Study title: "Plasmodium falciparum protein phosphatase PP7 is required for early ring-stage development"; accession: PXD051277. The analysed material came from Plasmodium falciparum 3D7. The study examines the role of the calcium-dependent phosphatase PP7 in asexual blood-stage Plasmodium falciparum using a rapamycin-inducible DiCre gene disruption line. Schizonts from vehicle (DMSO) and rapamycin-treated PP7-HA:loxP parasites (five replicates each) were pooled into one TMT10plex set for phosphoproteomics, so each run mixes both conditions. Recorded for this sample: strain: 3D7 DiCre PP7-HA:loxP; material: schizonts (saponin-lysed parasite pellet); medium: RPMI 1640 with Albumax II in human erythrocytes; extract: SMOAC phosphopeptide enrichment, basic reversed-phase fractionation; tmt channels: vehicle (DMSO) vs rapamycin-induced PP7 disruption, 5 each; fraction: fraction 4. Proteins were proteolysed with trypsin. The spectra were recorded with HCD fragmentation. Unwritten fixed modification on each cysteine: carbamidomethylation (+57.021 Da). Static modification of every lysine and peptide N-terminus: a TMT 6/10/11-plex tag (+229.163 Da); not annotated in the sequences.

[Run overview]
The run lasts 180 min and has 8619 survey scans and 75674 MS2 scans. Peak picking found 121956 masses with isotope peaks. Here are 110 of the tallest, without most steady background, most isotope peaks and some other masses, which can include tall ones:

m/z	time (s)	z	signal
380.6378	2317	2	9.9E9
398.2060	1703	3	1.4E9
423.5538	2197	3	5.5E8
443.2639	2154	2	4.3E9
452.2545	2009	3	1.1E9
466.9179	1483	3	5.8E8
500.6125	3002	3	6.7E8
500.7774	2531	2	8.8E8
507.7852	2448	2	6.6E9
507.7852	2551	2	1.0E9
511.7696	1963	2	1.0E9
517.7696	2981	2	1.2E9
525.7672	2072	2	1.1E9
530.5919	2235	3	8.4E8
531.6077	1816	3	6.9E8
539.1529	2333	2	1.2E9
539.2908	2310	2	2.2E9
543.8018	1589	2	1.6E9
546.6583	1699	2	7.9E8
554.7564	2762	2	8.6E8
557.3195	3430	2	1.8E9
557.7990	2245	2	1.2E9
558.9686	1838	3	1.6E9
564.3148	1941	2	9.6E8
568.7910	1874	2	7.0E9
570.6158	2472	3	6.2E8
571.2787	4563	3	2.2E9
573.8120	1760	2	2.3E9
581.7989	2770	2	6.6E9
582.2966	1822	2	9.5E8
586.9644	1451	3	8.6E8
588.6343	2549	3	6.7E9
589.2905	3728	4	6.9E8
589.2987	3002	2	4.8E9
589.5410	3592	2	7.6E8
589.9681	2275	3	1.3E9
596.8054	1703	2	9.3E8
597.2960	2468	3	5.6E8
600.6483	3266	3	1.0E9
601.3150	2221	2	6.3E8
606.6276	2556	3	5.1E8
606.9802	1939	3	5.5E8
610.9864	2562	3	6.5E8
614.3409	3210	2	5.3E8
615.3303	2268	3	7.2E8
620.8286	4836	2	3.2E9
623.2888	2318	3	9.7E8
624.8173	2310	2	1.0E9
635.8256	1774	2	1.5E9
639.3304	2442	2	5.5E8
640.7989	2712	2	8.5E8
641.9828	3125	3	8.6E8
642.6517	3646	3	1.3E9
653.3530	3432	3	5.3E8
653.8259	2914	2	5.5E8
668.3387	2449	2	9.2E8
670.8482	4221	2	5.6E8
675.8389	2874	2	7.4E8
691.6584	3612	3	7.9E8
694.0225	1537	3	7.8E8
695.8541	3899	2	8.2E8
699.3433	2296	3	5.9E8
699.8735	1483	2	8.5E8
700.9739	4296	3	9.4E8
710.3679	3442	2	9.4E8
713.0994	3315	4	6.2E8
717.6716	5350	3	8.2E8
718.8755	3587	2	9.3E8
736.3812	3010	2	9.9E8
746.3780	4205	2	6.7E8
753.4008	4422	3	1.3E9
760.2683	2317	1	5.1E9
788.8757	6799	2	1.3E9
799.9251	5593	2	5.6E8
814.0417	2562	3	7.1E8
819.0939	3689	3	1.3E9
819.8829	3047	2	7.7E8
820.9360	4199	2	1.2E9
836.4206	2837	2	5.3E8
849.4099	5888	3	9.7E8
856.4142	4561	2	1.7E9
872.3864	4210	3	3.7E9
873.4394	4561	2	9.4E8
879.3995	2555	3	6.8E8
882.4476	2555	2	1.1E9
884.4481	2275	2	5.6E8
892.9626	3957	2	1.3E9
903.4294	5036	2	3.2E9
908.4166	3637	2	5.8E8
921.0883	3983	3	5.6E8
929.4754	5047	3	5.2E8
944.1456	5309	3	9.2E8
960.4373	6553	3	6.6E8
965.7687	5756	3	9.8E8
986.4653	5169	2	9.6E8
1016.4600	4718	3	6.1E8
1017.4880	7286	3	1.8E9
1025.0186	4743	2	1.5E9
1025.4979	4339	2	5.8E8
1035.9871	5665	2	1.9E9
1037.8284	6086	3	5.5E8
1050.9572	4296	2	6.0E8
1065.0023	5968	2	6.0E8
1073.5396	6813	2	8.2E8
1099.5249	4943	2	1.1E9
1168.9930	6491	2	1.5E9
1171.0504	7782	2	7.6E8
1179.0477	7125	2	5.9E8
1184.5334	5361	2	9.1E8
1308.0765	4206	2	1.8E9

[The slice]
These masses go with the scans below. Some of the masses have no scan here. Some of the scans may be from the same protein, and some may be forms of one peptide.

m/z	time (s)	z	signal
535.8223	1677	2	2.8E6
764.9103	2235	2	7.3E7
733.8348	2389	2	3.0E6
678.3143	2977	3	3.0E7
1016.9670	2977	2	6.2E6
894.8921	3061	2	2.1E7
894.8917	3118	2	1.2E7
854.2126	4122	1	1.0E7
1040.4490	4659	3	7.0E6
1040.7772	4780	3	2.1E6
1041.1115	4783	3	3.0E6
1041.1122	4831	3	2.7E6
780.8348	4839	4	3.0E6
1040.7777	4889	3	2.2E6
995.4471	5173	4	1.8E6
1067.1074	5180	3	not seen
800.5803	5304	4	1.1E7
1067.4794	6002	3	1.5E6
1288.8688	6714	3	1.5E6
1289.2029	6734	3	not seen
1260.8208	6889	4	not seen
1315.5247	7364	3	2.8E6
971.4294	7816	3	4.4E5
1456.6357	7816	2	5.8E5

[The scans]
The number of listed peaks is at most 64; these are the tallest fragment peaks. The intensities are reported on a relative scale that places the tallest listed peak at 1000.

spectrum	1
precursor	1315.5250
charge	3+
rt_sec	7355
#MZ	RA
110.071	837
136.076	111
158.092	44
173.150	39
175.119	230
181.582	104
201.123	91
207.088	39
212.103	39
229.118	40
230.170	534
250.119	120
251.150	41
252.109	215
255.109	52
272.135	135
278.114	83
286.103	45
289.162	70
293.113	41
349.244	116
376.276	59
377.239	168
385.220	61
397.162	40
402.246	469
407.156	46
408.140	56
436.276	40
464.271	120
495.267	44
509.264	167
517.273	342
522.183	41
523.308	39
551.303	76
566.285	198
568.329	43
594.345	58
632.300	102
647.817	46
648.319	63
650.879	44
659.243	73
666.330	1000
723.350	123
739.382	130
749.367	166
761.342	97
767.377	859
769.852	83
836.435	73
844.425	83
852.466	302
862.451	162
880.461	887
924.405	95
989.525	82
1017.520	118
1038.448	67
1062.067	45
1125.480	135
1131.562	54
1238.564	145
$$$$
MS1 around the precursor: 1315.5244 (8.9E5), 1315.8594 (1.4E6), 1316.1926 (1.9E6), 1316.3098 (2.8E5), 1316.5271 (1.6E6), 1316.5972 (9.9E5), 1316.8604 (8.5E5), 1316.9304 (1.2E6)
Sequence: FSSDTLHNYEDIDS[Phospho]TES[Phospho]TCDLSNYEDDLNR
Probability: 25%
Alternatives: FSSDTLHNYEDIDS[Phospho]T[Phospho]ESTCDLSNYEDDLNR, 20%; FSSDTLHNYEDIDS[Phospho]TEST[Phospho]CDLSNYEDDLNR, 20%; FSSDTLHNYEDIDSTES[Phospho]T[Phospho]CDLSNYEDDLNR, 15%; something unlisted, 20%
From: Clathrin heavy chain (PF3D7_1219100, Q8I5L6), if the peptide is right
Explained peaks for the leading candidate: 666.330 (b4) | 880.461 (b6) | 767.377 (b5) | 110.071 (imm(H)) | 230.170 (whole tag) | 402.246 (y3) | 517.273 (y4) | 852.466 (a6) | 175.119 (y1) | 252.109 (int. HN) | 566.285 (b8^2) | 377.239 (b1) | 509.264 (b7^2) | 749.367 (b5-18) | 862.451 (b6-18) | 1238.564 (y10) | 272.135 (y2-17) | 1125.480 (y9) | 739.382 (a5) | 464.271 (b2) | 250.119 (int. NY-28) | 1017.520 (b7) | 349.244 (a1) | 136.076 (imm(Y)) | 632.300 (y5) | 761.342 (y6) | 924.405 (y7) | 201.123 (int. LS) | 278.114 (int. NY) | 769.852 (b11^2) | 989.525 (a7) | 551.303 (b3) | 289.162 (y2) | 1038.448 (y8) | 648.319 (b4-18) | 385.220 (y3-17) | 408.140 (int. YED) | 1131.562 (b8) | 647.817 (b9^2) | 407.156 (int. NYE) | 158.092 (y1-17) | 251.150 (int. LH) | 522.183 (int. NYED) | 293.113 (int. YE) | 436.276 (a2) | 229.118 (int. DI) | 523.308 (a3)

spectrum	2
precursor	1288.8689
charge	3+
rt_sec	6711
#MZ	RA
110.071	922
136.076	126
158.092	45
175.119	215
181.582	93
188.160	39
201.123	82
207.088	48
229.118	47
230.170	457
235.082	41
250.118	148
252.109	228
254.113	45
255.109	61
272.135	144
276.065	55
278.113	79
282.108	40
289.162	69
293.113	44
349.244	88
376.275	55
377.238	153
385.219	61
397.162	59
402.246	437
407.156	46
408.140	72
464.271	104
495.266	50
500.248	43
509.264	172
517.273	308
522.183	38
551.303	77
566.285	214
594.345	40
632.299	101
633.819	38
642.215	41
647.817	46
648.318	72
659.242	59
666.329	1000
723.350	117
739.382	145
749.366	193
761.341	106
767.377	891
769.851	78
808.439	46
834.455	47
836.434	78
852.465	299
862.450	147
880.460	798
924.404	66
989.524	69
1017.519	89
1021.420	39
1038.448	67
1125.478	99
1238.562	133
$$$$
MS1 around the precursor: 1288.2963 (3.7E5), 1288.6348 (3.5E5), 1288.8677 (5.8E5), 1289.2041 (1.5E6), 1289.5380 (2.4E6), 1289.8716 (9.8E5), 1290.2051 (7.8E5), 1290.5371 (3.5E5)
Sequence: FSSDTLHNYEDIDSTES[Phospho]TCDLSNYEDDLNR
Probability: 30%
Alternatives: FSSDTLHNYEDIDS[Phospho]TESTCDLSNYEDDLNR, 30%; FSSDTLHNYEDIDSTEST[Phospho]CDLSNYEDDLNR, 20%; FSSDTLHNYEDIDST[Phospho]ESTCDLSNYEDDLNR, 15%
From: Clathrin heavy chain (PF3D7_1219100, Q8I5L6)
Explained peaks for the leading candidate: 666.329 (b4) | 110.071 (imm(H)) | 767.377 (b5) | 880.460 (b6) | 230.170 (whole tag) | 402.246 (y3) | 517.273 (y4) | 852.465 (a6) | 252.109 (int. HN) | 175.119 (y1) | 566.285 (b8^2) | 749.366 (b5-18) | 509.264 (b7^2) | 377.238 (b1) | 250.118 (int. NY-28) | 862.450 (b6-18) | 739.382 (a5) | 272.135 (y2-17) | 1238.562 (y10) | 136.076 (imm(Y)) | 761.341 (y6) | 464.271 (b2) | 632.299 (y5) | 1125.478 (y9) | 1017.519 (b7) | 349.244 (a1) | 201.123 (int. LS) | 278.113 (int. NY) | 769.851 (b11^2) | 551.303 (b3) | 408.140 (int. YED) | 648.318 (b4-18) | 989.524 (a7) | 289.162 (y2) | 1038.448 (y8) | 924.404 (y7) | 385.219 (y3-17) | 276.065 (int. CD) | 229.118 (int. DI) | 407.156 (int. NYE) | 647.817 (b9^2) | 158.092 (y1-17) | 293.113 (int. YE) | 500.248 (y4-17) | 1021.420 (y8-17) | 522.183 (int. NYED)

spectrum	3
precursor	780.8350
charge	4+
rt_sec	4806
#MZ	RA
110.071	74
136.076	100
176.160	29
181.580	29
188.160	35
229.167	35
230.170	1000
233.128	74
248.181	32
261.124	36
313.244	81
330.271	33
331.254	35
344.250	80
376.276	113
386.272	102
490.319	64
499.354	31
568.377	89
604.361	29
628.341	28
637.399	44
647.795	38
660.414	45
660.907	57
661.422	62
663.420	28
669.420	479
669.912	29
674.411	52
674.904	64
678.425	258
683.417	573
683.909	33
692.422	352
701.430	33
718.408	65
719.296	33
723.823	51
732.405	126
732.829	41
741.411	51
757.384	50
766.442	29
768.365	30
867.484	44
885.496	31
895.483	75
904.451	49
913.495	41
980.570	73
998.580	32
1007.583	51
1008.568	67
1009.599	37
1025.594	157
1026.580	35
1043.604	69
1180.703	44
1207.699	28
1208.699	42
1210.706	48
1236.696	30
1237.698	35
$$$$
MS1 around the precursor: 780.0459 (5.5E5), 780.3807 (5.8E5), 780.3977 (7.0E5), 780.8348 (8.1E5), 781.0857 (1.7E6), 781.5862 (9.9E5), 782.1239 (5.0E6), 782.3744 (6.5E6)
Sequence: not identified

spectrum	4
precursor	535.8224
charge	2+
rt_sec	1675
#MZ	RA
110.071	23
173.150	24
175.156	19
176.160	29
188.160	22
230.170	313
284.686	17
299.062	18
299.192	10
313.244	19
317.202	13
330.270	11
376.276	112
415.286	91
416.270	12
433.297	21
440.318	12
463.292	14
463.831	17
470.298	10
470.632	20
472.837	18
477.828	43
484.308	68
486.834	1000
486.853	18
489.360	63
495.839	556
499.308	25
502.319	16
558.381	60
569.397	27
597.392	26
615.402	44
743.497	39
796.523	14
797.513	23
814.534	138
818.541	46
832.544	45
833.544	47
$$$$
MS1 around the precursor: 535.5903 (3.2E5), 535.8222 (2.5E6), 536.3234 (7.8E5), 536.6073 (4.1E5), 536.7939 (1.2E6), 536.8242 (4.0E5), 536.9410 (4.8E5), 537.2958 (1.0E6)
Sequence: none found

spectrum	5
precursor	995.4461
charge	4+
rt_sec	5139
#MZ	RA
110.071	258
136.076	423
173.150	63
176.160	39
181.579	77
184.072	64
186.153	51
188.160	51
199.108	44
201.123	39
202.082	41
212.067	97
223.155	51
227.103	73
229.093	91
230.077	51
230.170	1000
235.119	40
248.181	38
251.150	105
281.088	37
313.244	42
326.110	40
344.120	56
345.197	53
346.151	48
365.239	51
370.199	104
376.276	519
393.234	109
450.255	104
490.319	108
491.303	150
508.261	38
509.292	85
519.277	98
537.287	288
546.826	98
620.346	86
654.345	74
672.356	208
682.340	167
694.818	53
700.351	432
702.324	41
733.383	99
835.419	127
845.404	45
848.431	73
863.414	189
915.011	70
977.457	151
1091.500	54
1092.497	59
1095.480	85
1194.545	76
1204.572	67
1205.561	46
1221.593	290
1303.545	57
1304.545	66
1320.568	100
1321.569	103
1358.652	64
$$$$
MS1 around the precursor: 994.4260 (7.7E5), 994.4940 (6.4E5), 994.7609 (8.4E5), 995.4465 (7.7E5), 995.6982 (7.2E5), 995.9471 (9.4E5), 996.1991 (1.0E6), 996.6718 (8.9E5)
Sequence: YGSYYNNNDIS[Phospho]NSNNNNIHLHPEFNNEDK
Probability: 60%
Alternatives: YGSYYNNNDISNS[Phospho]NNNNIHLHPEFNNEDK, 40%
From: Clathrin heavy chain (PF3D7_1219100, Q8I5L6)
Explained peaks for the leading candidate: 230.170 (whole tag) | 376.276 (y1) | 700.351 (b4) | 136.076 (imm(Y)) | 1221.593 (y8) | 537.287 (b3) | 110.071 (imm(H)) | 672.356 (a4) | 863.414 (b5) | 682.340 (b4-18) | 977.457 (b6) | 491.303 (y2) | 835.419 (a5) | 393.234 (b1) | 251.150 (int. IH) | 450.255 (b2) | 1321.569 (b9 M+1) | 1320.568 (b9) | 519.277 (b3-18) | 229.093 (int. NN) | 620.346 (y3) | 509.292 (a3) | 227.103 (int. PE) | 848.431 (y5) | 1204.572 (y8-17) | 1304.545 (b9-17 M+1) | 1358.652 (y9) | 184.072 (int. NS-18) | 1092.497 (b7 M+1) | 1303.545 (b9-17) | 344.120 (int. NND) | 1091.500 (b7) | 230.077 (int. ND) | 365.239 (a1) | 223.155 (int. IH-28) | 845.404 (b5-18) | 199.108 (int. PE-28) | 202.082 (int. NS) | 235.119 (int. HP) | 281.088 (int. IS[Phospho])

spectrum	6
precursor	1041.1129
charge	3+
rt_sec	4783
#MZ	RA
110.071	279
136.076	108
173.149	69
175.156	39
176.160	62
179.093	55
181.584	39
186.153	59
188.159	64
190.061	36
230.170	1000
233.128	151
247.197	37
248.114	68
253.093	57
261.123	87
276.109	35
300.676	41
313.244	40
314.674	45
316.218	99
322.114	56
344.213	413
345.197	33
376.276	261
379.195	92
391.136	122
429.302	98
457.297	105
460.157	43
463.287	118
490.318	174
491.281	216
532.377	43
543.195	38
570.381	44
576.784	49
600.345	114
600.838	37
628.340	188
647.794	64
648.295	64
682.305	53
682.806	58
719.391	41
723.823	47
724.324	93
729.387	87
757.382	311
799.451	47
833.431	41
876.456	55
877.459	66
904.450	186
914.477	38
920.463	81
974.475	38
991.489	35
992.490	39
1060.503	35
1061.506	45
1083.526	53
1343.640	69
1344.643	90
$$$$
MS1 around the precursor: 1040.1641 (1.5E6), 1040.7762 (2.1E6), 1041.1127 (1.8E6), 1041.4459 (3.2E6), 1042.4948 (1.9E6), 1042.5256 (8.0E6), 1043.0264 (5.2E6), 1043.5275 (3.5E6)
Sequence: NFHEFSS[Phospho]HDS[Phospho]TVPYYSNNN[Deamidated]NK picked at isotope +1
Probability: 65%
Alternatives: NFHEFSS[Phospho]HDS[Phospho]TVPYYSNN[Deamidated]NNK picked at isotope +1, 10%; something unlisted, 25%
From: Clathrin heavy chain (PF3D7_1219100, Q8I5L6), if the peptide is right
Explained peaks for the leading candidate: 230.170 (whole tag) | 344.213 (b1) | 757.382 (b4) | 110.071 (imm(H)) | 376.276 (y1) | 491.281 (b2) | 628.340 (b3) | 904.450 (b5) | 490.318 (y2) | 233.128 (int. PY-28) | 463.287 (a2) | 600.345 (a3) | 136.076 (imm(Y)) | 316.218 (a1) | 379.195 (b4^2) | 1344.643 (y9 M+1) | 261.123 (int. PY) | 729.387 (a4) | 920.463 (y6) | 1343.640 (y9) | 877.459 (a5 M+1) | 253.093 (int. HD) | 876.456 (a5) | 1083.526 (y7) | 314.674 (b3^2) | 1061.506 (b7-98 M+1) | 833.431 (y5) | 719.391 (y4) | 992.490 (b6 M+1) | 991.489 (b6) | 1060.503 (b7-98)

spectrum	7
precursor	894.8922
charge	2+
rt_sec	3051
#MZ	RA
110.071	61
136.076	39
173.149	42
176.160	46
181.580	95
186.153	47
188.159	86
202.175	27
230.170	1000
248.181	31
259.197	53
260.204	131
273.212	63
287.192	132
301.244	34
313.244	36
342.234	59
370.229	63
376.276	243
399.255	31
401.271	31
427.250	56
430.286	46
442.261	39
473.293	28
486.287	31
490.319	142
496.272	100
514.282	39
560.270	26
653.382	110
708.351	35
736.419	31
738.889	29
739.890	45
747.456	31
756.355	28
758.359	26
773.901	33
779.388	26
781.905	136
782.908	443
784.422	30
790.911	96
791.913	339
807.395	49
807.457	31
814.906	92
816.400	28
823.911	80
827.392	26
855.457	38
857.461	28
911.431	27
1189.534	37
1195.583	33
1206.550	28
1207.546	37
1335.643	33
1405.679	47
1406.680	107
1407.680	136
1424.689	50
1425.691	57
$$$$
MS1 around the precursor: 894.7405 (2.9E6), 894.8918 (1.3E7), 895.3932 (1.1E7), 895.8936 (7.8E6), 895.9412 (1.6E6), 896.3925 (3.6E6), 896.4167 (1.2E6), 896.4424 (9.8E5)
Sequence: GM[Oxidation]GS[Phospho]M[Oxidation]EAMYNK
Probability: 99%
From: Inosine-5'-monophosphate dehydrogenase (PF3D7_0920800, Q8I2U5)
Explained peaks: 230.170 (whole tag) | 376.276 (y1) | 490.319 (y2) | 287.192 (b1) | 653.382 (y3) | 370.229 (b2-64) | 427.250 (b3-64) | 259.197 (a1) | 136.076 (imm(Y)) | 855.457 (y5) | 784.422 (y4) | 473.293 (y2-17) | 560.270 (b4-98)

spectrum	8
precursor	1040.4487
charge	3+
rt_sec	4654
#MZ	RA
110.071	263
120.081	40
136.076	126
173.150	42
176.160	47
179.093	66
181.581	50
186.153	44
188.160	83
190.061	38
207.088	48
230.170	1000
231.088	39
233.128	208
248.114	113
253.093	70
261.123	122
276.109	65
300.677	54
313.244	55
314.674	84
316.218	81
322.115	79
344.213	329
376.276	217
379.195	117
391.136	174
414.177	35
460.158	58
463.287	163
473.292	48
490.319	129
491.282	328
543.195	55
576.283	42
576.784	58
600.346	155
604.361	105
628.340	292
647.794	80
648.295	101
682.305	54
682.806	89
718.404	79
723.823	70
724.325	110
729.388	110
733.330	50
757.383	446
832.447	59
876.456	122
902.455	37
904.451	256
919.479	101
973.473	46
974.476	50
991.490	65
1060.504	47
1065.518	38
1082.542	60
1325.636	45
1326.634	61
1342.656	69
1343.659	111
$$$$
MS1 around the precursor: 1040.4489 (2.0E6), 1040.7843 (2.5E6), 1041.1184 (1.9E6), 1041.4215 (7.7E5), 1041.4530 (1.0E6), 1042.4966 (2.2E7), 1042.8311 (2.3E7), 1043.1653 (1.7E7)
Sequence: NFHEFSS[Phospho]HDS[Phospho]TVPYYSNNNNK
Probability: 45%
Alternatives: NFHEFSS[Phospho]HDST[Phospho]VPYYSNNNNK, 20%; NFHEFSSHDS[Phospho]T[Phospho]VPYYSNNNNK, 15%; NFHEFS[Phospho]SHDS[Phospho]TVPYYSNNNNK, 10%
From: Clathrin heavy chain (PF3D7_1219100, Q8I5L6)
Explained peaks for the leading candidate: 230.170 (whole tag) | 757.383 (b4) | 344.213 (b1) | 491.282 (b2) | 628.340 (b3) | 110.071 (imm(H)) | 904.451 (b5) | 376.276 (y1) | 233.128 (int. PY-28) | 463.287 (a2) | 600.346 (a3) | 490.319 (y2) | 136.076 (imm(Y)) | 261.123 (int. PY) | 876.456 (a5) | 379.195 (b4^2) | 1343.659 (y9 M+1) | 729.388 (a4) | 604.361 (y3) | 919.479 (y6) | 314.674 (b3^2) | 316.218 (a1) | 718.404 (y4) | 253.093 (int. HD) | 1342.656 (y9) | 991.490 (b6) | 1326.634 (y9-17 M+1) | 1082.542 (y7) | 832.447 (y5) | 974.476 (b6-18 M+1) | 473.292 (y2-17) | 1060.504 (b7-98) | 973.473 (b6-18) | 1325.636 (y9-17) | 120.081 (imm(F)) | 1065.518 (y7-17) | 902.455 (y6-17) | 414.177 (int. FHE)

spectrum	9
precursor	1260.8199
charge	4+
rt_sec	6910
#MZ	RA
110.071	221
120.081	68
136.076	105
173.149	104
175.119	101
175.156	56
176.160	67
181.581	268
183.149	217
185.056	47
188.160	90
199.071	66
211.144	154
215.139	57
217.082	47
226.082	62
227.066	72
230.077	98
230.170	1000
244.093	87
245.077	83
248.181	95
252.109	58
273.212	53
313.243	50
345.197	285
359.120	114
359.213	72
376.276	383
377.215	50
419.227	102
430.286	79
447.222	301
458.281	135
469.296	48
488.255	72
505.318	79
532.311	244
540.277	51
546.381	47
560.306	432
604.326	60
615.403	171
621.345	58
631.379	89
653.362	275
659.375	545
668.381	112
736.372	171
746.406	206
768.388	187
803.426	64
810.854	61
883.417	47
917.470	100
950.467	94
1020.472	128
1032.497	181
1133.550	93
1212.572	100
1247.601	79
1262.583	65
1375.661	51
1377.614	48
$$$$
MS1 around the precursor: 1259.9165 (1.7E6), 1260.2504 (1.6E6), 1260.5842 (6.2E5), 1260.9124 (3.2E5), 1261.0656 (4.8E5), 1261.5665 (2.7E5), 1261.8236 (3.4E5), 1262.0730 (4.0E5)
Sequence: not identified

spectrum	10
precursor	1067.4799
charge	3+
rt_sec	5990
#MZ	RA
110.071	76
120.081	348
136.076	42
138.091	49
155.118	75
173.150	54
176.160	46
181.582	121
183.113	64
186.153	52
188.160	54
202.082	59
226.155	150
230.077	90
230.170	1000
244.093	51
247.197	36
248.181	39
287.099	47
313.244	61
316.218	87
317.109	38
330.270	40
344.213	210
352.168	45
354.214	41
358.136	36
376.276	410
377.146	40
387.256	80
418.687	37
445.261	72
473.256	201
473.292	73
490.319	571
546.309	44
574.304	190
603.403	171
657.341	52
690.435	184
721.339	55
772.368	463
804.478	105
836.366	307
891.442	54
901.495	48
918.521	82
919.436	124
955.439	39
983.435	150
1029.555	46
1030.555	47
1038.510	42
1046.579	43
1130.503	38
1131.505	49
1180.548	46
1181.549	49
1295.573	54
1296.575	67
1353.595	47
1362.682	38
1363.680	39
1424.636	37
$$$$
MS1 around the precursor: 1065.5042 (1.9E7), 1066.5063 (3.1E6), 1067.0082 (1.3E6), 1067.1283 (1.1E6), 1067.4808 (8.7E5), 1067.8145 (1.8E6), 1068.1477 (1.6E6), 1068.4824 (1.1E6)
Sequence: NETM[Oxidation]DFFNDGAAS[Phospho]ISNDQNNSINK
Probability: 80%
Alternatives: NETM[Oxidation]DFFNDGAASIS[Phospho]NDQNNSINK, 15%
From: Clathrin heavy chain (PF3D7_1219100, Q8I5L6)
Explained peaks for the leading candidate: 230.170 (whole tag) | 490.319 (y2) | 772.368 (b5-64) | 376.276 (y1) | 120.081 (imm(F)) | 836.366 (b5) | 344.213 (b1) | 473.256 (b2) | 574.304 (b3) | 690.435 (y4) | 603.403 (y3) | 983.435 (b6) | 919.436 (b6-64) | 804.478 (y5) | 230.077 (int. ND) | 316.218 (a1) | 918.521 (y6) | 473.292 (y2-17) | 445.261 (a2) | 1296.575 (b9-64 M+1) | 202.082 (int. SN) | 721.339 (b4) | 1295.573 (b9-64) | 657.341 (b4-64) | 244.093 (int. DQ) | 1131.505 (b7 M+1) | 1181.549 (b8-64 M+1) | 901.495 (y6-17) | 287.099 (int. NDG) | 1030.555 (y7-17 M+1) | 1029.555 (y7-17) | 1180.548 (b8-64) | 546.309 (a3) | 1046.579 (y7) | 377.146 (int. FND) | 1363.680 (y10 M+1) | 955.439 (a6) | 317.109 (int. SND) | 1130.503 (b7) | 1362.682 (y10) | 358.136 (int. NDQ)

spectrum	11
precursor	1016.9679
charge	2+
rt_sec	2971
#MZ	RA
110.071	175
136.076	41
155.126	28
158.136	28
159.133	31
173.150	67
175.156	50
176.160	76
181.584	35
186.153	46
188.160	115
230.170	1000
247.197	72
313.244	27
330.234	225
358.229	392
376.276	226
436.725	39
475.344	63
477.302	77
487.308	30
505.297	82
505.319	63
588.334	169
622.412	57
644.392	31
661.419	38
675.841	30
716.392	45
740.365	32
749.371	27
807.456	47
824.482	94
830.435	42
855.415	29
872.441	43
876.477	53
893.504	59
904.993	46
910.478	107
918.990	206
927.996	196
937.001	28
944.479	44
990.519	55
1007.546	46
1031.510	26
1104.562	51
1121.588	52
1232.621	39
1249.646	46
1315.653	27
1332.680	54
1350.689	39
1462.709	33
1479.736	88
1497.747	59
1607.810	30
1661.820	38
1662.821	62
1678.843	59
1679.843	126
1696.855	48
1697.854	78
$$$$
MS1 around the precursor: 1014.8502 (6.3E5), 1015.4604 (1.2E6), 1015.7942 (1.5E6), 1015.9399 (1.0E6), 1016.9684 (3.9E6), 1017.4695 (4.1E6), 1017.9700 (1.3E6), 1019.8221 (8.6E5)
Sequence: QFT[Phospho]QNNS[Phospho]YREK
Probability: 99%
From: Clathrin heavy chain (PF3D7_1219100, Q8I5L6)
Explained peaks: 230.170 (whole tag) | 358.229 (b1) | 376.276 (y1) | 330.234 (a1) | 588.334 (b3-98) | 824.482 (y4) | 505.297 (b2) | 477.302 (a2) | 505.319 (y2) | 893.504 (y5-98) | 1121.588 (y7-98) | 807.456 (y4-17) | 1249.646 (y8-98) | 1007.546 (y6-98) | 716.392 (b4-98) | 944.479 (b6-98) | 830.435 (b5-98) | 136.076 (imm(Y)) | 661.419 (y3) | 644.392 (y3-17) | 487.308 (y2-18)

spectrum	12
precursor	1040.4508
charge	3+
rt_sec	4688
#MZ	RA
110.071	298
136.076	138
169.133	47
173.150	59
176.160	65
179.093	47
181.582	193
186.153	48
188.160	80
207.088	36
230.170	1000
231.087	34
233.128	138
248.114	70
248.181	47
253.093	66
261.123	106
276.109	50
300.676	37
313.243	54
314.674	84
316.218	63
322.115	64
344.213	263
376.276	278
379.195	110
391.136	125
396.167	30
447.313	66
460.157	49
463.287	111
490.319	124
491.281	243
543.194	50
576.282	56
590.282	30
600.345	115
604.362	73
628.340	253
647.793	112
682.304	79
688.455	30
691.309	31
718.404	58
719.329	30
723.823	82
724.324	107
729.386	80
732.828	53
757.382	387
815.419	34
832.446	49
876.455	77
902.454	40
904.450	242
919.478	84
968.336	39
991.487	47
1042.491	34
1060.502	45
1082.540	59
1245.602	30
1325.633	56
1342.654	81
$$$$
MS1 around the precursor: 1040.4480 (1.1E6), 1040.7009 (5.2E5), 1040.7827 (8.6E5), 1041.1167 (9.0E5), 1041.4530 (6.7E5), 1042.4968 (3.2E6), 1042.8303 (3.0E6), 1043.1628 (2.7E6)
Sequence: NFHEFSS[Phospho]HDS[Phospho]TVPYYSNNNNK
Probability: 55%
Alternatives: NFHEFSS[Phospho]HDST[Phospho]VPYYSNNNNK, 25%; NFHEFSSHDS[Phospho]T[Phospho]VPYYSNNNNK, 15%
From: Clathrin heavy chain (PF3D7_1219100, Q8I5L6)
Explained peaks for the leading candidate: 230.170 (whole tag) | 757.382 (b4) | 110.071 (imm(H)) | 376.276 (y1) | 344.213 (b1) | 628.340 (b3) | 491.281 (b2) | 904.450 (b5) | 233.128 (int. PY-28) | 136.076 (imm(Y)) | 490.319 (y2) | 600.345 (a3) | 463.287 (a2) | 379.195 (b4^2) | 261.123 (int. PY) | 919.478 (y6) | 314.674 (b3^2) | 1342.654 (y9) | 729.386 (a4) | 876.455 (a5) | 604.362 (y3) | 253.093 (int. HD) | 316.218 (a1) | 1082.540 (y7) | 718.404 (y4) | 1325.633 (y9-17) | 832.446 (y5) | 991.487 (b6) | 1060.502 (b7-98) | 902.454 (y6-17) | 815.419 (y5-17) | 1245.602 (y8)

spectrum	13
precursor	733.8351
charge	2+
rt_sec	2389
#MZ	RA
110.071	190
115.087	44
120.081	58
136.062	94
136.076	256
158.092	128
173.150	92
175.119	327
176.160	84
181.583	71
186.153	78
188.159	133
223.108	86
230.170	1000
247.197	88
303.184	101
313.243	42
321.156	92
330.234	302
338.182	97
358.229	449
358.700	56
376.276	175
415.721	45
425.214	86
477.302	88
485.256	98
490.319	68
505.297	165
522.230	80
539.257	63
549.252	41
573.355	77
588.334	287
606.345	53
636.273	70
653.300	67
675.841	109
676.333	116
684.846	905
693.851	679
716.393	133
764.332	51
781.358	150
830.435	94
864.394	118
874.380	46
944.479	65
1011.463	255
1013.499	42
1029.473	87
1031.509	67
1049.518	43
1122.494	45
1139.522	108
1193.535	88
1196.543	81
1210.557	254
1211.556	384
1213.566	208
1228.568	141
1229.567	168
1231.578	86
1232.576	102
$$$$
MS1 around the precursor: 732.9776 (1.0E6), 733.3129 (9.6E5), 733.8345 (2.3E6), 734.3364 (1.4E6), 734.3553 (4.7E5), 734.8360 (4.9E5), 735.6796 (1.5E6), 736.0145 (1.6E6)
Sequence: QFT[Phospho]QNNSYR
Probability: 99%
From: Clathrin heavy chain (PF3D7_1219100, Q8I5L6)
Explained peaks: 230.170 (whole tag) | 684.846 (prec-98^2) | 358.229 (b1) | 175.119 (y1) | 330.234 (a1) | 588.334 (b3-98) | 136.076 (imm(Y)) | 1011.463 (y8-98) | 505.297 (b2) | 781.358 (y6) | 716.393 (b4-98) | 158.092 (y1-17) | 864.394 (y7-98) | 338.182 (y2) | 830.435 (b5-98) | 321.156 (y2-17) | 477.302 (a2) | 425.214 (y3) | 522.230 (y4-17) | 636.273 (y5-17) | 653.300 (y5) | 1031.509 (b7-98) | 944.479 (b6-98) | 539.257 (y4) | 120.081 (imm(F)) | 764.332 (y6-17)

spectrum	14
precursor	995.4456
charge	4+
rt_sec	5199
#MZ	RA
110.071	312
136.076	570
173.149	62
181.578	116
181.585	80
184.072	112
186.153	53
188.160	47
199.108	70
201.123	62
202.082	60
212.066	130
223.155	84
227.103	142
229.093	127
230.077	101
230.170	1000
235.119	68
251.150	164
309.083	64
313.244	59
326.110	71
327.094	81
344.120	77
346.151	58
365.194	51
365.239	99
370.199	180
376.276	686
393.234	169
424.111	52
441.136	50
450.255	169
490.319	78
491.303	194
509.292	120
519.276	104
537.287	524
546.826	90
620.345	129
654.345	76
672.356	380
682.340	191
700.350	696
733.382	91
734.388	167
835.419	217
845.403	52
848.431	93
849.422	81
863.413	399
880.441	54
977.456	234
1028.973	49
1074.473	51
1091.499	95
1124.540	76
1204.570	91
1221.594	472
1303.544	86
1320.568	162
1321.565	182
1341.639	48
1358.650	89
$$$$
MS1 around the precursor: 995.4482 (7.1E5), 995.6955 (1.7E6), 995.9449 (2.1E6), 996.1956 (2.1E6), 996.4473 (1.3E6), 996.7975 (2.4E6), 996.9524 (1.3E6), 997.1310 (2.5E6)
Sequence: YGSYYNNNDIS[Phospho]NSNNNNIHLHPEFNNEDK
Probability: 60%
Alternatives: YGSYYNNNDISNS[Phospho]NNNNIHLHPEFNNEDK, 40%
From: Clathrin heavy chain (PF3D7_1219100, Q8I5L6)
Explained peaks for the leading candidate: 230.170 (whole tag) | 700.350 (b4) | 376.276 (y1) | 136.076 (imm(Y)) | 537.287 (b3) | 1221.594 (y8) | 863.413 (b5) | 672.356 (a4) | 110.071 (imm(H)) | 977.456 (b6) | 835.419 (a5) | 491.303 (y2) | 682.340 (b4-18) | 1321.565 (b9 M+1) | 393.234 (b1) | 450.255 (b2) | 734.388 (y4) | 251.150 (int. IH) | 1320.568 (b9) | 227.103 (int. PE) | 620.345 (y3) | 229.093 (int. NN) | 509.292 (a3) | 184.072 (int. NS-18) | 519.276 (b3-18) | 230.077 (int. ND) | 365.239 (a1) | 1091.499 (b7) | 848.431 (y5) | 1204.570 (y8-17) | 1358.650 (y9) | 1303.544 (b9-17) | 223.155 (int. IH-28) | 344.120 (int. NND) | 1124.540 (y7) | 199.108 (int. PE-28) | 235.119 (int. HP) | 202.082 (int. NS) | 845.403 (b5-18) | 1074.473 (b7-17) | 365.194 (int. NIH) | 1341.639 (y9-17)

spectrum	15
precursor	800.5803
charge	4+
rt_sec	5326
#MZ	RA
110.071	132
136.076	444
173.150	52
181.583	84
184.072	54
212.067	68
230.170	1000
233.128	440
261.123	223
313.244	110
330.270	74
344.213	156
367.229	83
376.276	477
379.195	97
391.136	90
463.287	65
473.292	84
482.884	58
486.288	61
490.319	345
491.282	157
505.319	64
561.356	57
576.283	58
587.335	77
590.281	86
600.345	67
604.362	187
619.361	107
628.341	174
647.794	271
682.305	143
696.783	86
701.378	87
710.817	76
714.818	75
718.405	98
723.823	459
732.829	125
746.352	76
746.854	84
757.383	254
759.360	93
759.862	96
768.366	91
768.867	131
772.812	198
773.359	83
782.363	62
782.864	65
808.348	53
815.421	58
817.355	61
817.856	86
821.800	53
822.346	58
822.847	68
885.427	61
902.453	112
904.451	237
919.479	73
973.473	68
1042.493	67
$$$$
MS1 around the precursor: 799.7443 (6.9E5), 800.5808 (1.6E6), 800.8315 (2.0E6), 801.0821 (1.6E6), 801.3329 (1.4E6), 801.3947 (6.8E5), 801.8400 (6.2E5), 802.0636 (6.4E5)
Sequence: NFHEFS[Phospho]S[Phospho]HDS[Phospho]TVPYYSNNNNK
Probability: 30%
Alternatives: NFHEFS[Phospho]S[Phospho]HDSTVPY[Phospho]YSNNNNK, 25%; NFHEFS[Phospho]S[Phospho]HDST[Phospho]VPYYSNNNNK, 20%; NFHEFS[Phospho]S[Phospho]HDSTVPYY[Phospho]SNNNNK, 10%; something unlisted, 15%
From: Clathrin heavy chain (PF3D7_1219100, Q8I5L6)
Explained peaks for the leading candidate: 230.170 (whole tag) | 376.276 (y1) | 136.076 (imm(Y)) | 490.319 (y2) | 757.383 (b4) | 904.451 (b5) | 604.362 (y3) | 628.341 (b3) | 491.282 (b2) | 344.213 (b1) | 110.071 (imm(H)) | 902.453 (y6-17) | 718.405 (y4) | 379.195 (b4^2) | 701.378 (y4-17) | 696.783 (b9-98^2) | 473.292 (y2-17) | 587.335 (y3-17) | 919.479 (y6) | 973.473 (b6-98) | 600.345 (a3) | 463.287 (a2) | 815.421 (y5-17)

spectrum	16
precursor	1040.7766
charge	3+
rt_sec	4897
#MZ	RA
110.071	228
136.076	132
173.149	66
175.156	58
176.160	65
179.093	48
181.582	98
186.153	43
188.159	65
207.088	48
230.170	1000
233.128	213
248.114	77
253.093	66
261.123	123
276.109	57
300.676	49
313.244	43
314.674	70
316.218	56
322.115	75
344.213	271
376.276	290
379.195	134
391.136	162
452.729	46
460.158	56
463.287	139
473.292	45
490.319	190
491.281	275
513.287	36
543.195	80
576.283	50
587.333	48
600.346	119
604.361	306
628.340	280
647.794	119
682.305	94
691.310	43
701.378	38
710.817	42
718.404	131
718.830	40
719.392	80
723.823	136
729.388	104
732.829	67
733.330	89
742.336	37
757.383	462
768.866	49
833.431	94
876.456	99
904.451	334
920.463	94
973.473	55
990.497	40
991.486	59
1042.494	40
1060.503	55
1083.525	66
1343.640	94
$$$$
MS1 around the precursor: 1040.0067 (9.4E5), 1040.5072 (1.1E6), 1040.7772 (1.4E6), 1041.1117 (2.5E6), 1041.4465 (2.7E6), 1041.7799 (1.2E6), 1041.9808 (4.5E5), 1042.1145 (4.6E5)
Sequence: NFHEFSS[Phospho]HDS[Phospho]TVPYYSN[Deamidated]NNNK
Probability: 65%
Alternatives: NFHEFSS[Phospho]HDS[Phospho]TVPYYSNN[Deamidated]NNK, 20%
From: Clathrin heavy chain (PF3D7_1219100, Q8I5L6)
Explained peaks for the leading candidate: 230.170 (whole tag) | 757.383 (b4) | 904.451 (b5) | 604.361 (y3) | 376.276 (y1) | 628.340 (b3) | 491.281 (b2) | 344.213 (b1) | 110.071 (imm(H)) | 233.128 (int. PY-28) | 490.319 (y2) | 463.287 (a2) | 379.195 (b4^2) | 136.076 (imm(Y)) | 718.404 (y4) | 261.123 (int. PY) | 600.346 (a3) | 729.388 (a4) | 876.456 (a5) | 833.431 (y5) | 1343.640 (y9) | 920.463 (y6) | 314.674 (b3^2) | 253.093 (int. HD) | 1083.525 (y7) | 991.486 (b6) | 316.218 (a1) | 973.473 (b6-18) | 1060.503 (b7-98) | 587.333 (y3-17) | 452.729 (b5^2) | 473.292 (y2-17) | 701.378 (y4-17)

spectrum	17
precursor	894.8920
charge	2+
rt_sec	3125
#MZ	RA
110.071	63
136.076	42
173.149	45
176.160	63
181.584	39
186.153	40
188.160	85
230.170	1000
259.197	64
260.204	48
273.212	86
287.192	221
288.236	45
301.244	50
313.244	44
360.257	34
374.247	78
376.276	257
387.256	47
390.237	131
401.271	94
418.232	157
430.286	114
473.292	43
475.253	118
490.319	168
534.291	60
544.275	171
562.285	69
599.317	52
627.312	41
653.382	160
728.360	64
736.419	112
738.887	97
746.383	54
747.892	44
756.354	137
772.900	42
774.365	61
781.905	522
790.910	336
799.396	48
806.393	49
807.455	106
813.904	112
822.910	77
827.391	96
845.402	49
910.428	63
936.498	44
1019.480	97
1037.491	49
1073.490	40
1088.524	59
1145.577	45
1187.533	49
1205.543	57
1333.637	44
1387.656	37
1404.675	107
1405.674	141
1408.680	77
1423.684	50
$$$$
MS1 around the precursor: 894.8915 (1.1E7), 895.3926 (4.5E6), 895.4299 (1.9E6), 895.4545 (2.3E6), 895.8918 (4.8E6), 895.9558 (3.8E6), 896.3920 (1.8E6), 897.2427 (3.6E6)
Same precursor as scan 7. A modification may sit on another residue here, which would move the fragments between the two sites. The peaks in common include that scan's b1, y1, y2 and y3.
Sequence: GMGS[Phospho]M[Oxidation]EAM[Oxidation]YNK
Probability: 98%
From: Inosine-5'-monophosphate dehydrogenase (PF3D7_0920800, Q8I2U5)
Explained peaks: 230.170 (whole tag) | 376.276 (y1) | 287.192 (b1) | 544.275 (b4-98) | 490.319 (y2) | 653.382 (y3) | 418.232 (b2) | 390.237 (a2) | 475.253 (b3) | 736.419 (y4-64) | 807.455 (y5-64) | 259.197 (a1) | 936.498 (y6-64) | 473.292 (y2-17) | 136.076 (imm(Y))

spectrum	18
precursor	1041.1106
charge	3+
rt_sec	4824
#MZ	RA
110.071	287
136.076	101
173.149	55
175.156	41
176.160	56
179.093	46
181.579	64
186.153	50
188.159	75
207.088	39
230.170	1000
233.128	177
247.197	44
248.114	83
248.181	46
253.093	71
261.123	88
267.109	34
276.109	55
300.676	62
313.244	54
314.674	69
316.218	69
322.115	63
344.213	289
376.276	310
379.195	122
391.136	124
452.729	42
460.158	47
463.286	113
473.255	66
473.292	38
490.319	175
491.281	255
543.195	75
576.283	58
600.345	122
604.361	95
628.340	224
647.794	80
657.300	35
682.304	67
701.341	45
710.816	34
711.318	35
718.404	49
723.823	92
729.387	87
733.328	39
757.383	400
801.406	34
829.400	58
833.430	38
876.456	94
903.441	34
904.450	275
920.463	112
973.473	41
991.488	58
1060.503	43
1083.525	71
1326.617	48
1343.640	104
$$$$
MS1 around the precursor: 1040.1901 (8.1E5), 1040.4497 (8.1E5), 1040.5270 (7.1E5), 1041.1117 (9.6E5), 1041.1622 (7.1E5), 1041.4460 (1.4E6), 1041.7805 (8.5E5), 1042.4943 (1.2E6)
Sequence: NFHEFSSHDS[Phospho]T[Phospho]VPYYSN[Deamidated]NNNK picked at isotope +1
Probability: 80%
Alternatives: NFHEFSSHDS[Phospho]T[Phospho]VPYYSNN[Deamidated]NNK picked at isotope +1, 5%
From: Clathrin heavy chain (PF3D7_1219100, Q8I5L6)
Explained peaks for the leading candidate: 230.170 (whole tag) | 757.383 (b4) | 376.276 (y1) | 344.213 (b1) | 110.071 (imm(H)) | 904.450 (b5) | 491.281 (b2) | 628.340 (b3) | 233.128 (int. PY-28) | 490.319 (y2) | 600.345 (a3) | 379.195 (b4^2) | 463.286 (a2) | 920.463 (y6) | 1343.640 (y9) | 136.076 (imm(Y)) | 604.361 (y3) | 876.456 (a5) | 261.123 (int. PY) | 729.387 (a4) | 1083.525 (y7) | 253.093 (int. HD) | 316.218 (a1) | 314.674 (b3^2) | 991.488 (b6) | 718.404 (y4) | 1326.617 (y9-17) | 1060.503 (b7-18) | 452.729 (b5^2) | 973.473 (b6-18) | 473.292 (y2-17) | 833.430 (y5) | 903.441 (y6-17) | 267.109 (int. HE)

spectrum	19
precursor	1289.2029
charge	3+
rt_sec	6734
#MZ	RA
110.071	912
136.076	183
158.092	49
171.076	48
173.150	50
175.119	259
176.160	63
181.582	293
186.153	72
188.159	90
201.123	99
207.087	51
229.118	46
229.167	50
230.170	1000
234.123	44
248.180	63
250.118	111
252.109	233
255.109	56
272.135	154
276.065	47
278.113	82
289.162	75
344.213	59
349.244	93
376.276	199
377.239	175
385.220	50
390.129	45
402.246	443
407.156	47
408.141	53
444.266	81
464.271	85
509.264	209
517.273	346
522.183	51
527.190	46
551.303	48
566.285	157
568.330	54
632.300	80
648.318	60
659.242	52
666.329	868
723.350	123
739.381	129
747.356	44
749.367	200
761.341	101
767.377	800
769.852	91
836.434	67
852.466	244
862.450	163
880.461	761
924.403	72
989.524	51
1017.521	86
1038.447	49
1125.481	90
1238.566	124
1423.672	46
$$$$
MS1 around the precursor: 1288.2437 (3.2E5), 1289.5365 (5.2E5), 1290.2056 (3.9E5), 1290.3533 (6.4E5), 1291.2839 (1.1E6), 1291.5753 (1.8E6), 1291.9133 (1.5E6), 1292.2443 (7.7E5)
Sequence: FSSDTLHNYEDIDS[Phospho]TESTCDLSNYEDDLNR picked at isotope +1
Probability: 30%
Alternatives: FSSDTLHNYEDIDSTES[Phospho]TCDLSNYEDDLNR picked at isotope +1, 25%; FSSDTLHNYEDIDSTEST[Phospho]CDLSNYEDDLNR picked at isotope +1, 20%; FSSDTLHNYEDIDST[Phospho]ESTCDLSNYEDDLNR picked at isotope +1, 20%
From: Clathrin heavy chain (PF3D7_1219100, Q8I5L6)
Explained peaks for the leading candidate: 230.170 (whole tag) | 110.071 (imm(H)) | 666.329 (b4) | 767.377 (b5) | 880.461 (b6) | 402.246 (y3) | 517.273 (y4) | 175.119 (y1) | 852.466 (a6) | 252.109 (int. HN) | 509.264 (b7^2) | 749.367 (b5-18) | 136.076 (imm(Y)) | 377.239 (b1) | 862.450 (b6-18) | 566.285 (b8^2) | 272.135 (y2-17) | 739.381 (a5) | 1238.566 (y10) | 250.118 (int. NY-28) | 761.341 (y6) | 201.123 (int. LS) | 349.244 (a1) | 769.852 (b11^2) | 1125.481 (y9) | 1017.521 (b7) | 464.271 (b2) | 278.113 (int. NY) | 632.300 (y5) | 289.162 (y2) | 924.403 (y7) | 648.318 (b4-18) | 408.141 (int. YED) | 989.524 (a7) | 522.183 (int. NYED) | 385.220 (y3-17) | 158.092 (y1-17) | 1038.447 (y8) | 551.303 (b3) | 276.065 (int. CD) | 407.156 (int. NYE) | 229.118 (int. DI) | 1423.672 (b10) | 390.129 (int. YED-18)

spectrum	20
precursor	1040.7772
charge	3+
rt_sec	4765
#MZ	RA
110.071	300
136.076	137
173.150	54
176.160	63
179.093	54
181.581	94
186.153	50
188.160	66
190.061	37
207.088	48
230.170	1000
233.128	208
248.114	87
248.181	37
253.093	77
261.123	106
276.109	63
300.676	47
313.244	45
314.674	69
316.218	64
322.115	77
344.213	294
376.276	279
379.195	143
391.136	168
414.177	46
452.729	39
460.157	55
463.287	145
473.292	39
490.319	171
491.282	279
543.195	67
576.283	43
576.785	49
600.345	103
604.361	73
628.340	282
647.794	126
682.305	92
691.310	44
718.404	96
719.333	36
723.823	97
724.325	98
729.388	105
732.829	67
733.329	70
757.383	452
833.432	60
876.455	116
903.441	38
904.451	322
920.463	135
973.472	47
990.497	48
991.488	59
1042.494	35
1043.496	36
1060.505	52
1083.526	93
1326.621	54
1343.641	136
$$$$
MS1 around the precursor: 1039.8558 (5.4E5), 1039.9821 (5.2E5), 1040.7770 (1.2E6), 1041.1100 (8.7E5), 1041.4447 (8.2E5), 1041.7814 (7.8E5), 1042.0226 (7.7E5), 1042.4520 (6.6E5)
Sequence: NFHEFSSHDS[Phospho]T[Phospho]VPYYSN[Deamidated]NNNK
Probability: 80%
Alternatives: NFHEFSSHDS[Phospho]T[Phospho]VPYYSNN[Deamidated]NNK, 5%
From: Clathrin heavy chain (PF3D7_1219100, Q8I5L6)
Explained peaks for the leading candidate: 230.170 (whole tag) | 757.383 (b4) | 904.451 (b5) | 110.071 (imm(H)) | 344.213 (b1) | 628.340 (b3) | 376.276 (y1) | 491.282 (b2) | 233.128 (int. PY-28) | 490.319 (y2) | 463.287 (a2) | 379.195 (b4^2) | 136.076 (imm(Y)) | 1343.641 (y9) | 920.463 (y6) | 876.455 (a5) | 261.123 (int. PY) | 729.388 (a4) | 600.345 (a3) | 718.404 (y4) | 1083.526 (y7) | 253.093 (int. HD) | 604.361 (y3) | 314.674 (b3^2) | 316.218 (a1) | 833.432 (y5) | 991.488 (b6) | 1326.621 (y9-17) | 1060.505 (b7-18) | 973.472 (b6-18) | 414.177 (int. FHE) | 452.729 (b5^2) | 473.292 (y2-17) | 903.441 (y6-17)

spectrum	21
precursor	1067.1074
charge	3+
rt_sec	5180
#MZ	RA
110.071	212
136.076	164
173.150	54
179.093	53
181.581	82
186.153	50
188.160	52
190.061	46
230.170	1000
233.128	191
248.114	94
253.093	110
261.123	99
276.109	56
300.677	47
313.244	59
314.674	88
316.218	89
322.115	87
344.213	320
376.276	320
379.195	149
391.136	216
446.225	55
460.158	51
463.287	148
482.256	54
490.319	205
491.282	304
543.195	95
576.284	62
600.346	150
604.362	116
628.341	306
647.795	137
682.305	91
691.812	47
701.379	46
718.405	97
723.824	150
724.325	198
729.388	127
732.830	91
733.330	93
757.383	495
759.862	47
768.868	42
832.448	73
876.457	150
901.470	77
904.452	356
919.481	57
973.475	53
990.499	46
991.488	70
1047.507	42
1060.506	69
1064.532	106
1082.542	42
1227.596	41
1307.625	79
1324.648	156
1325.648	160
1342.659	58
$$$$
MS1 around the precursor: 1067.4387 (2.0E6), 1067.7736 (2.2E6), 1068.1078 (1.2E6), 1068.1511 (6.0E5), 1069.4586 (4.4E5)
Sequence: NFHEFSS[Phospho]HDS[Phospho]TVPYYS[Phospho]NNNNK
Probability: 30%
Alternatives: NFHEFSS[Phospho]HDS[Phospho]T[Phospho]VPYYSNNNNK, 30%; NFHEFSS[Phospho]HDST[Phospho]VPYYS[Phospho]NNNNK, 15%; NFHEFSSHDS[Phospho]T[Phospho]VPYYS[Phospho]NNNNK, 15%; something unlisted, 10%
From: Clathrin heavy chain (PF3D7_1219100, Q8I5L6)
Explained peaks for the leading candidate: 230.170 (whole tag) | 757.383 (b4) | 904.452 (b5) | 344.213 (b1) | 376.276 (y1) | 628.341 (b3) | 491.282 (b2) | 110.071 (imm(H)) | 490.319 (y2) | 233.128 (int. PY-28) | 136.076 (imm(Y)) | 1325.648 (y9-98 M+1) | 1324.648 (y9-98) | 876.457 (a5) | 600.346 (a3) | 379.195 (b4^2) | 463.287 (a2) | 729.388 (a4) | 604.362 (y3) | 253.093 (int. HD) | 1064.532 (y7-98) | 261.123 (int. PY) | 718.405 (y4) | 316.218 (a1) | 314.674 (b3^2) | 901.470 (y6-98) | 832.448 (y5) | 991.488 (b6) | 1060.506 (b7-98) | 973.475 (b6-18) | 701.379 (y4-17) | 1227.596 (y8-98)

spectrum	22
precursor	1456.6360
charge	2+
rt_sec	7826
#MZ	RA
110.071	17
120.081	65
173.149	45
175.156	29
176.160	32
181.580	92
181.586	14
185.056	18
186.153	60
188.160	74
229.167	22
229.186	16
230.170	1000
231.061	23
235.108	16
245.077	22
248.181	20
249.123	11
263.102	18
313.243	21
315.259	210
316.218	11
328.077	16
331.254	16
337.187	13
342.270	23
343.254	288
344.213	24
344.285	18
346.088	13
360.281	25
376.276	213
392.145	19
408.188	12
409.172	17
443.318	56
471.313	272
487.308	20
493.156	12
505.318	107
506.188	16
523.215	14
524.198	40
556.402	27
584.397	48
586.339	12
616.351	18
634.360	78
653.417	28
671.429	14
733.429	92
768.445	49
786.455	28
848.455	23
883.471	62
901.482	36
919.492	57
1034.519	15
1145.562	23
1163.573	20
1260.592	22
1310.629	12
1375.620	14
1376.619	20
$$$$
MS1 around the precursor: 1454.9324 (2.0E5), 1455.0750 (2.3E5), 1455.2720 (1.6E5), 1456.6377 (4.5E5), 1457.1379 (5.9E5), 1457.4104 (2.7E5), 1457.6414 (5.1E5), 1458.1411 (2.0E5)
Sequence: IQLS[Phospho]DDFDDDEFEDADVEEK
Probability: 99%
From: Transcription initiation factor IIA subunit 1, putative (PF3D7_0716400, A0A143ZY73)
Explained peaks: 230.170 (whole tag) | 343.254 (b1) | 471.313 (b2) | 376.276 (y1) | 315.259 (a1) | 505.318 (y2) | 733.429 (y4) | 634.360 (y3) | 120.081 (imm(F)) | 883.471 (b6-98) | 919.492 (y6) | 443.318 (a2) | 768.445 (b5-98) | 584.397 (b3) | 901.482 (y6-18) | 653.417 (b4-98) | 556.402 (a3) | 848.455 (y5) | 1145.562 (b8-98) | 231.061 (int. DD) | 1260.592 (b9-98) | 245.077 (int. DE) | 1376.619 (b10-98 M+1) | 487.308 (y2-18) | 392.145 (int. DEF) | 263.102 (int. DF) | 616.351 (y3-18) | 235.108 (int. DF-28) | 1034.519 (y7) | 1375.620 (b10-98) | 346.088 (int. DDD) | 1310.629 (y9) | 493.156 (int. DDFD)

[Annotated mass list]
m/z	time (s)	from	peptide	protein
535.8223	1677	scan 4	not assigned	-
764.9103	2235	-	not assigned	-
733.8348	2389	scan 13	QFT[Phospho]QNNSYR	Clathrin heavy chain (Q8I5L6)
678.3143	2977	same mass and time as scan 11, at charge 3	QFT[Phospho]QNNS[Phospho]YREK	Clathrin heavy chain (Q8I5L6)
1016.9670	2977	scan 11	QFT[Phospho]QNNS[Phospho]YREK	Clathrin heavy chain (Q8I5L6)
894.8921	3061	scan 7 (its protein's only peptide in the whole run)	GM[Oxidation]GS[Phospho]M[Oxidation]EAMYNK	Inosine-5'-monophosphate dehydrogenase (Q8I2U5) (rests on one peptide)
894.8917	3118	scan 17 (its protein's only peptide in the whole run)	GMGS[Phospho]M[Oxidation]EAM[Oxidation]YNK	Inosine-5'-monophosphate dehydrogenase (Q8I2U5) (rests on one peptide)
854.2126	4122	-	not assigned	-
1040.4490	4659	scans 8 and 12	NFHEFSS[Phospho]HDS[Phospho]TVPYYSNNNNK (site uncertain)	Clathrin heavy chain (Q8I5L6)
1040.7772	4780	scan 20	NFHEFSSHDS[Phospho]T[Phospho]VPYYSN[Deamidated]NNNK (uncertain)	Clathrin heavy chain (Q8I5L6)
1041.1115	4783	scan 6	NFHEFSS[Phospho]HDS[Phospho]TVPYYSNNN[Deamidated]NK picked at isotope +1 (uncertain)	Clathrin heavy chain (Q8I5L6), if the peptide is right
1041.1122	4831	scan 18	NFHEFSSHDS[Phospho]T[Phospho]VPYYSN[Deamidated]NNNK picked at isotope +1 (uncertain)	Clathrin heavy chain (Q8I5L6)
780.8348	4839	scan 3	not assigned	-
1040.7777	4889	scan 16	NFHEFSS[Phospho]HDS[Phospho]TVPYYSN[Deamidated]NNNK (uncertain)	Clathrin heavy chain (Q8I5L6)
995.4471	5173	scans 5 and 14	YGSYYNNNDIS[Phospho]NSNNNNIHLHPEFNNEDK (site uncertain)	Clathrin heavy chain (Q8I5L6)
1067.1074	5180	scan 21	NFHEFSS[Phospho]HDS[Phospho]TVPYYS[Phospho]NNNNK (site uncertain)	Clathrin heavy chain (Q8I5L6)
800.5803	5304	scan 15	NFHEFS[Phospho]S[Phospho]HDS[Phospho]TVPYYSNNNNK (site uncertain)	Clathrin heavy chain (Q8I5L6)
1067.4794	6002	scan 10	NETM[Oxidation]DFFNDGAAS[Phospho]ISNDQNNSINK (site uncertain)	Clathrin heavy chain (Q8I5L6)
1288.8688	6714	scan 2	FSSDTLHNYEDIDSTES[Phospho]TCDLSNYEDDLNR (site uncertain)	Clathrin heavy chain (Q8I5L6)
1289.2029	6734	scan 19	FSSDTLHNYEDIDS[Phospho]TESTCDLSNYEDDLNR picked at isotope +1 (site uncertain)	Clathrin heavy chain (Q8I5L6)
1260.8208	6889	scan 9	not assigned	-
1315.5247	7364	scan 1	FSSDTLHNYEDIDS[Phospho]TES[Phospho]TCDLSNYEDDLNR (only a guess)	Clathrin heavy chain (Q8I5L6), if the peptide is right
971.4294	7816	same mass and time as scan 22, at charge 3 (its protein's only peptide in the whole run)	IQLS[Phospho]DDFDDDEFEDADVEEK	Transcription initiation factor IIA subunit 1, putative (A0A143ZY73) (rests on one peptide)
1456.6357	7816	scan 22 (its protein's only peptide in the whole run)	IQLS[Phospho]DDFDDDEFEDADVEEK	Transcription initiation factor IIA subunit 1, putative (A0A143ZY73) (rests on one peptide)

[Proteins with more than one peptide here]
- Scans 2, 5, 8, 10, 11, 12, 13, 14, 15, 16, 18, 19, 20 and 21: 6 peptides of Clathrin heavy chain (PF3D7_1219100, Q8I5L6). These scans cover residues 615-638, 1306-1326 and 1344-1413 of its 1997 residues. Scans 1 and 6 may belong here too.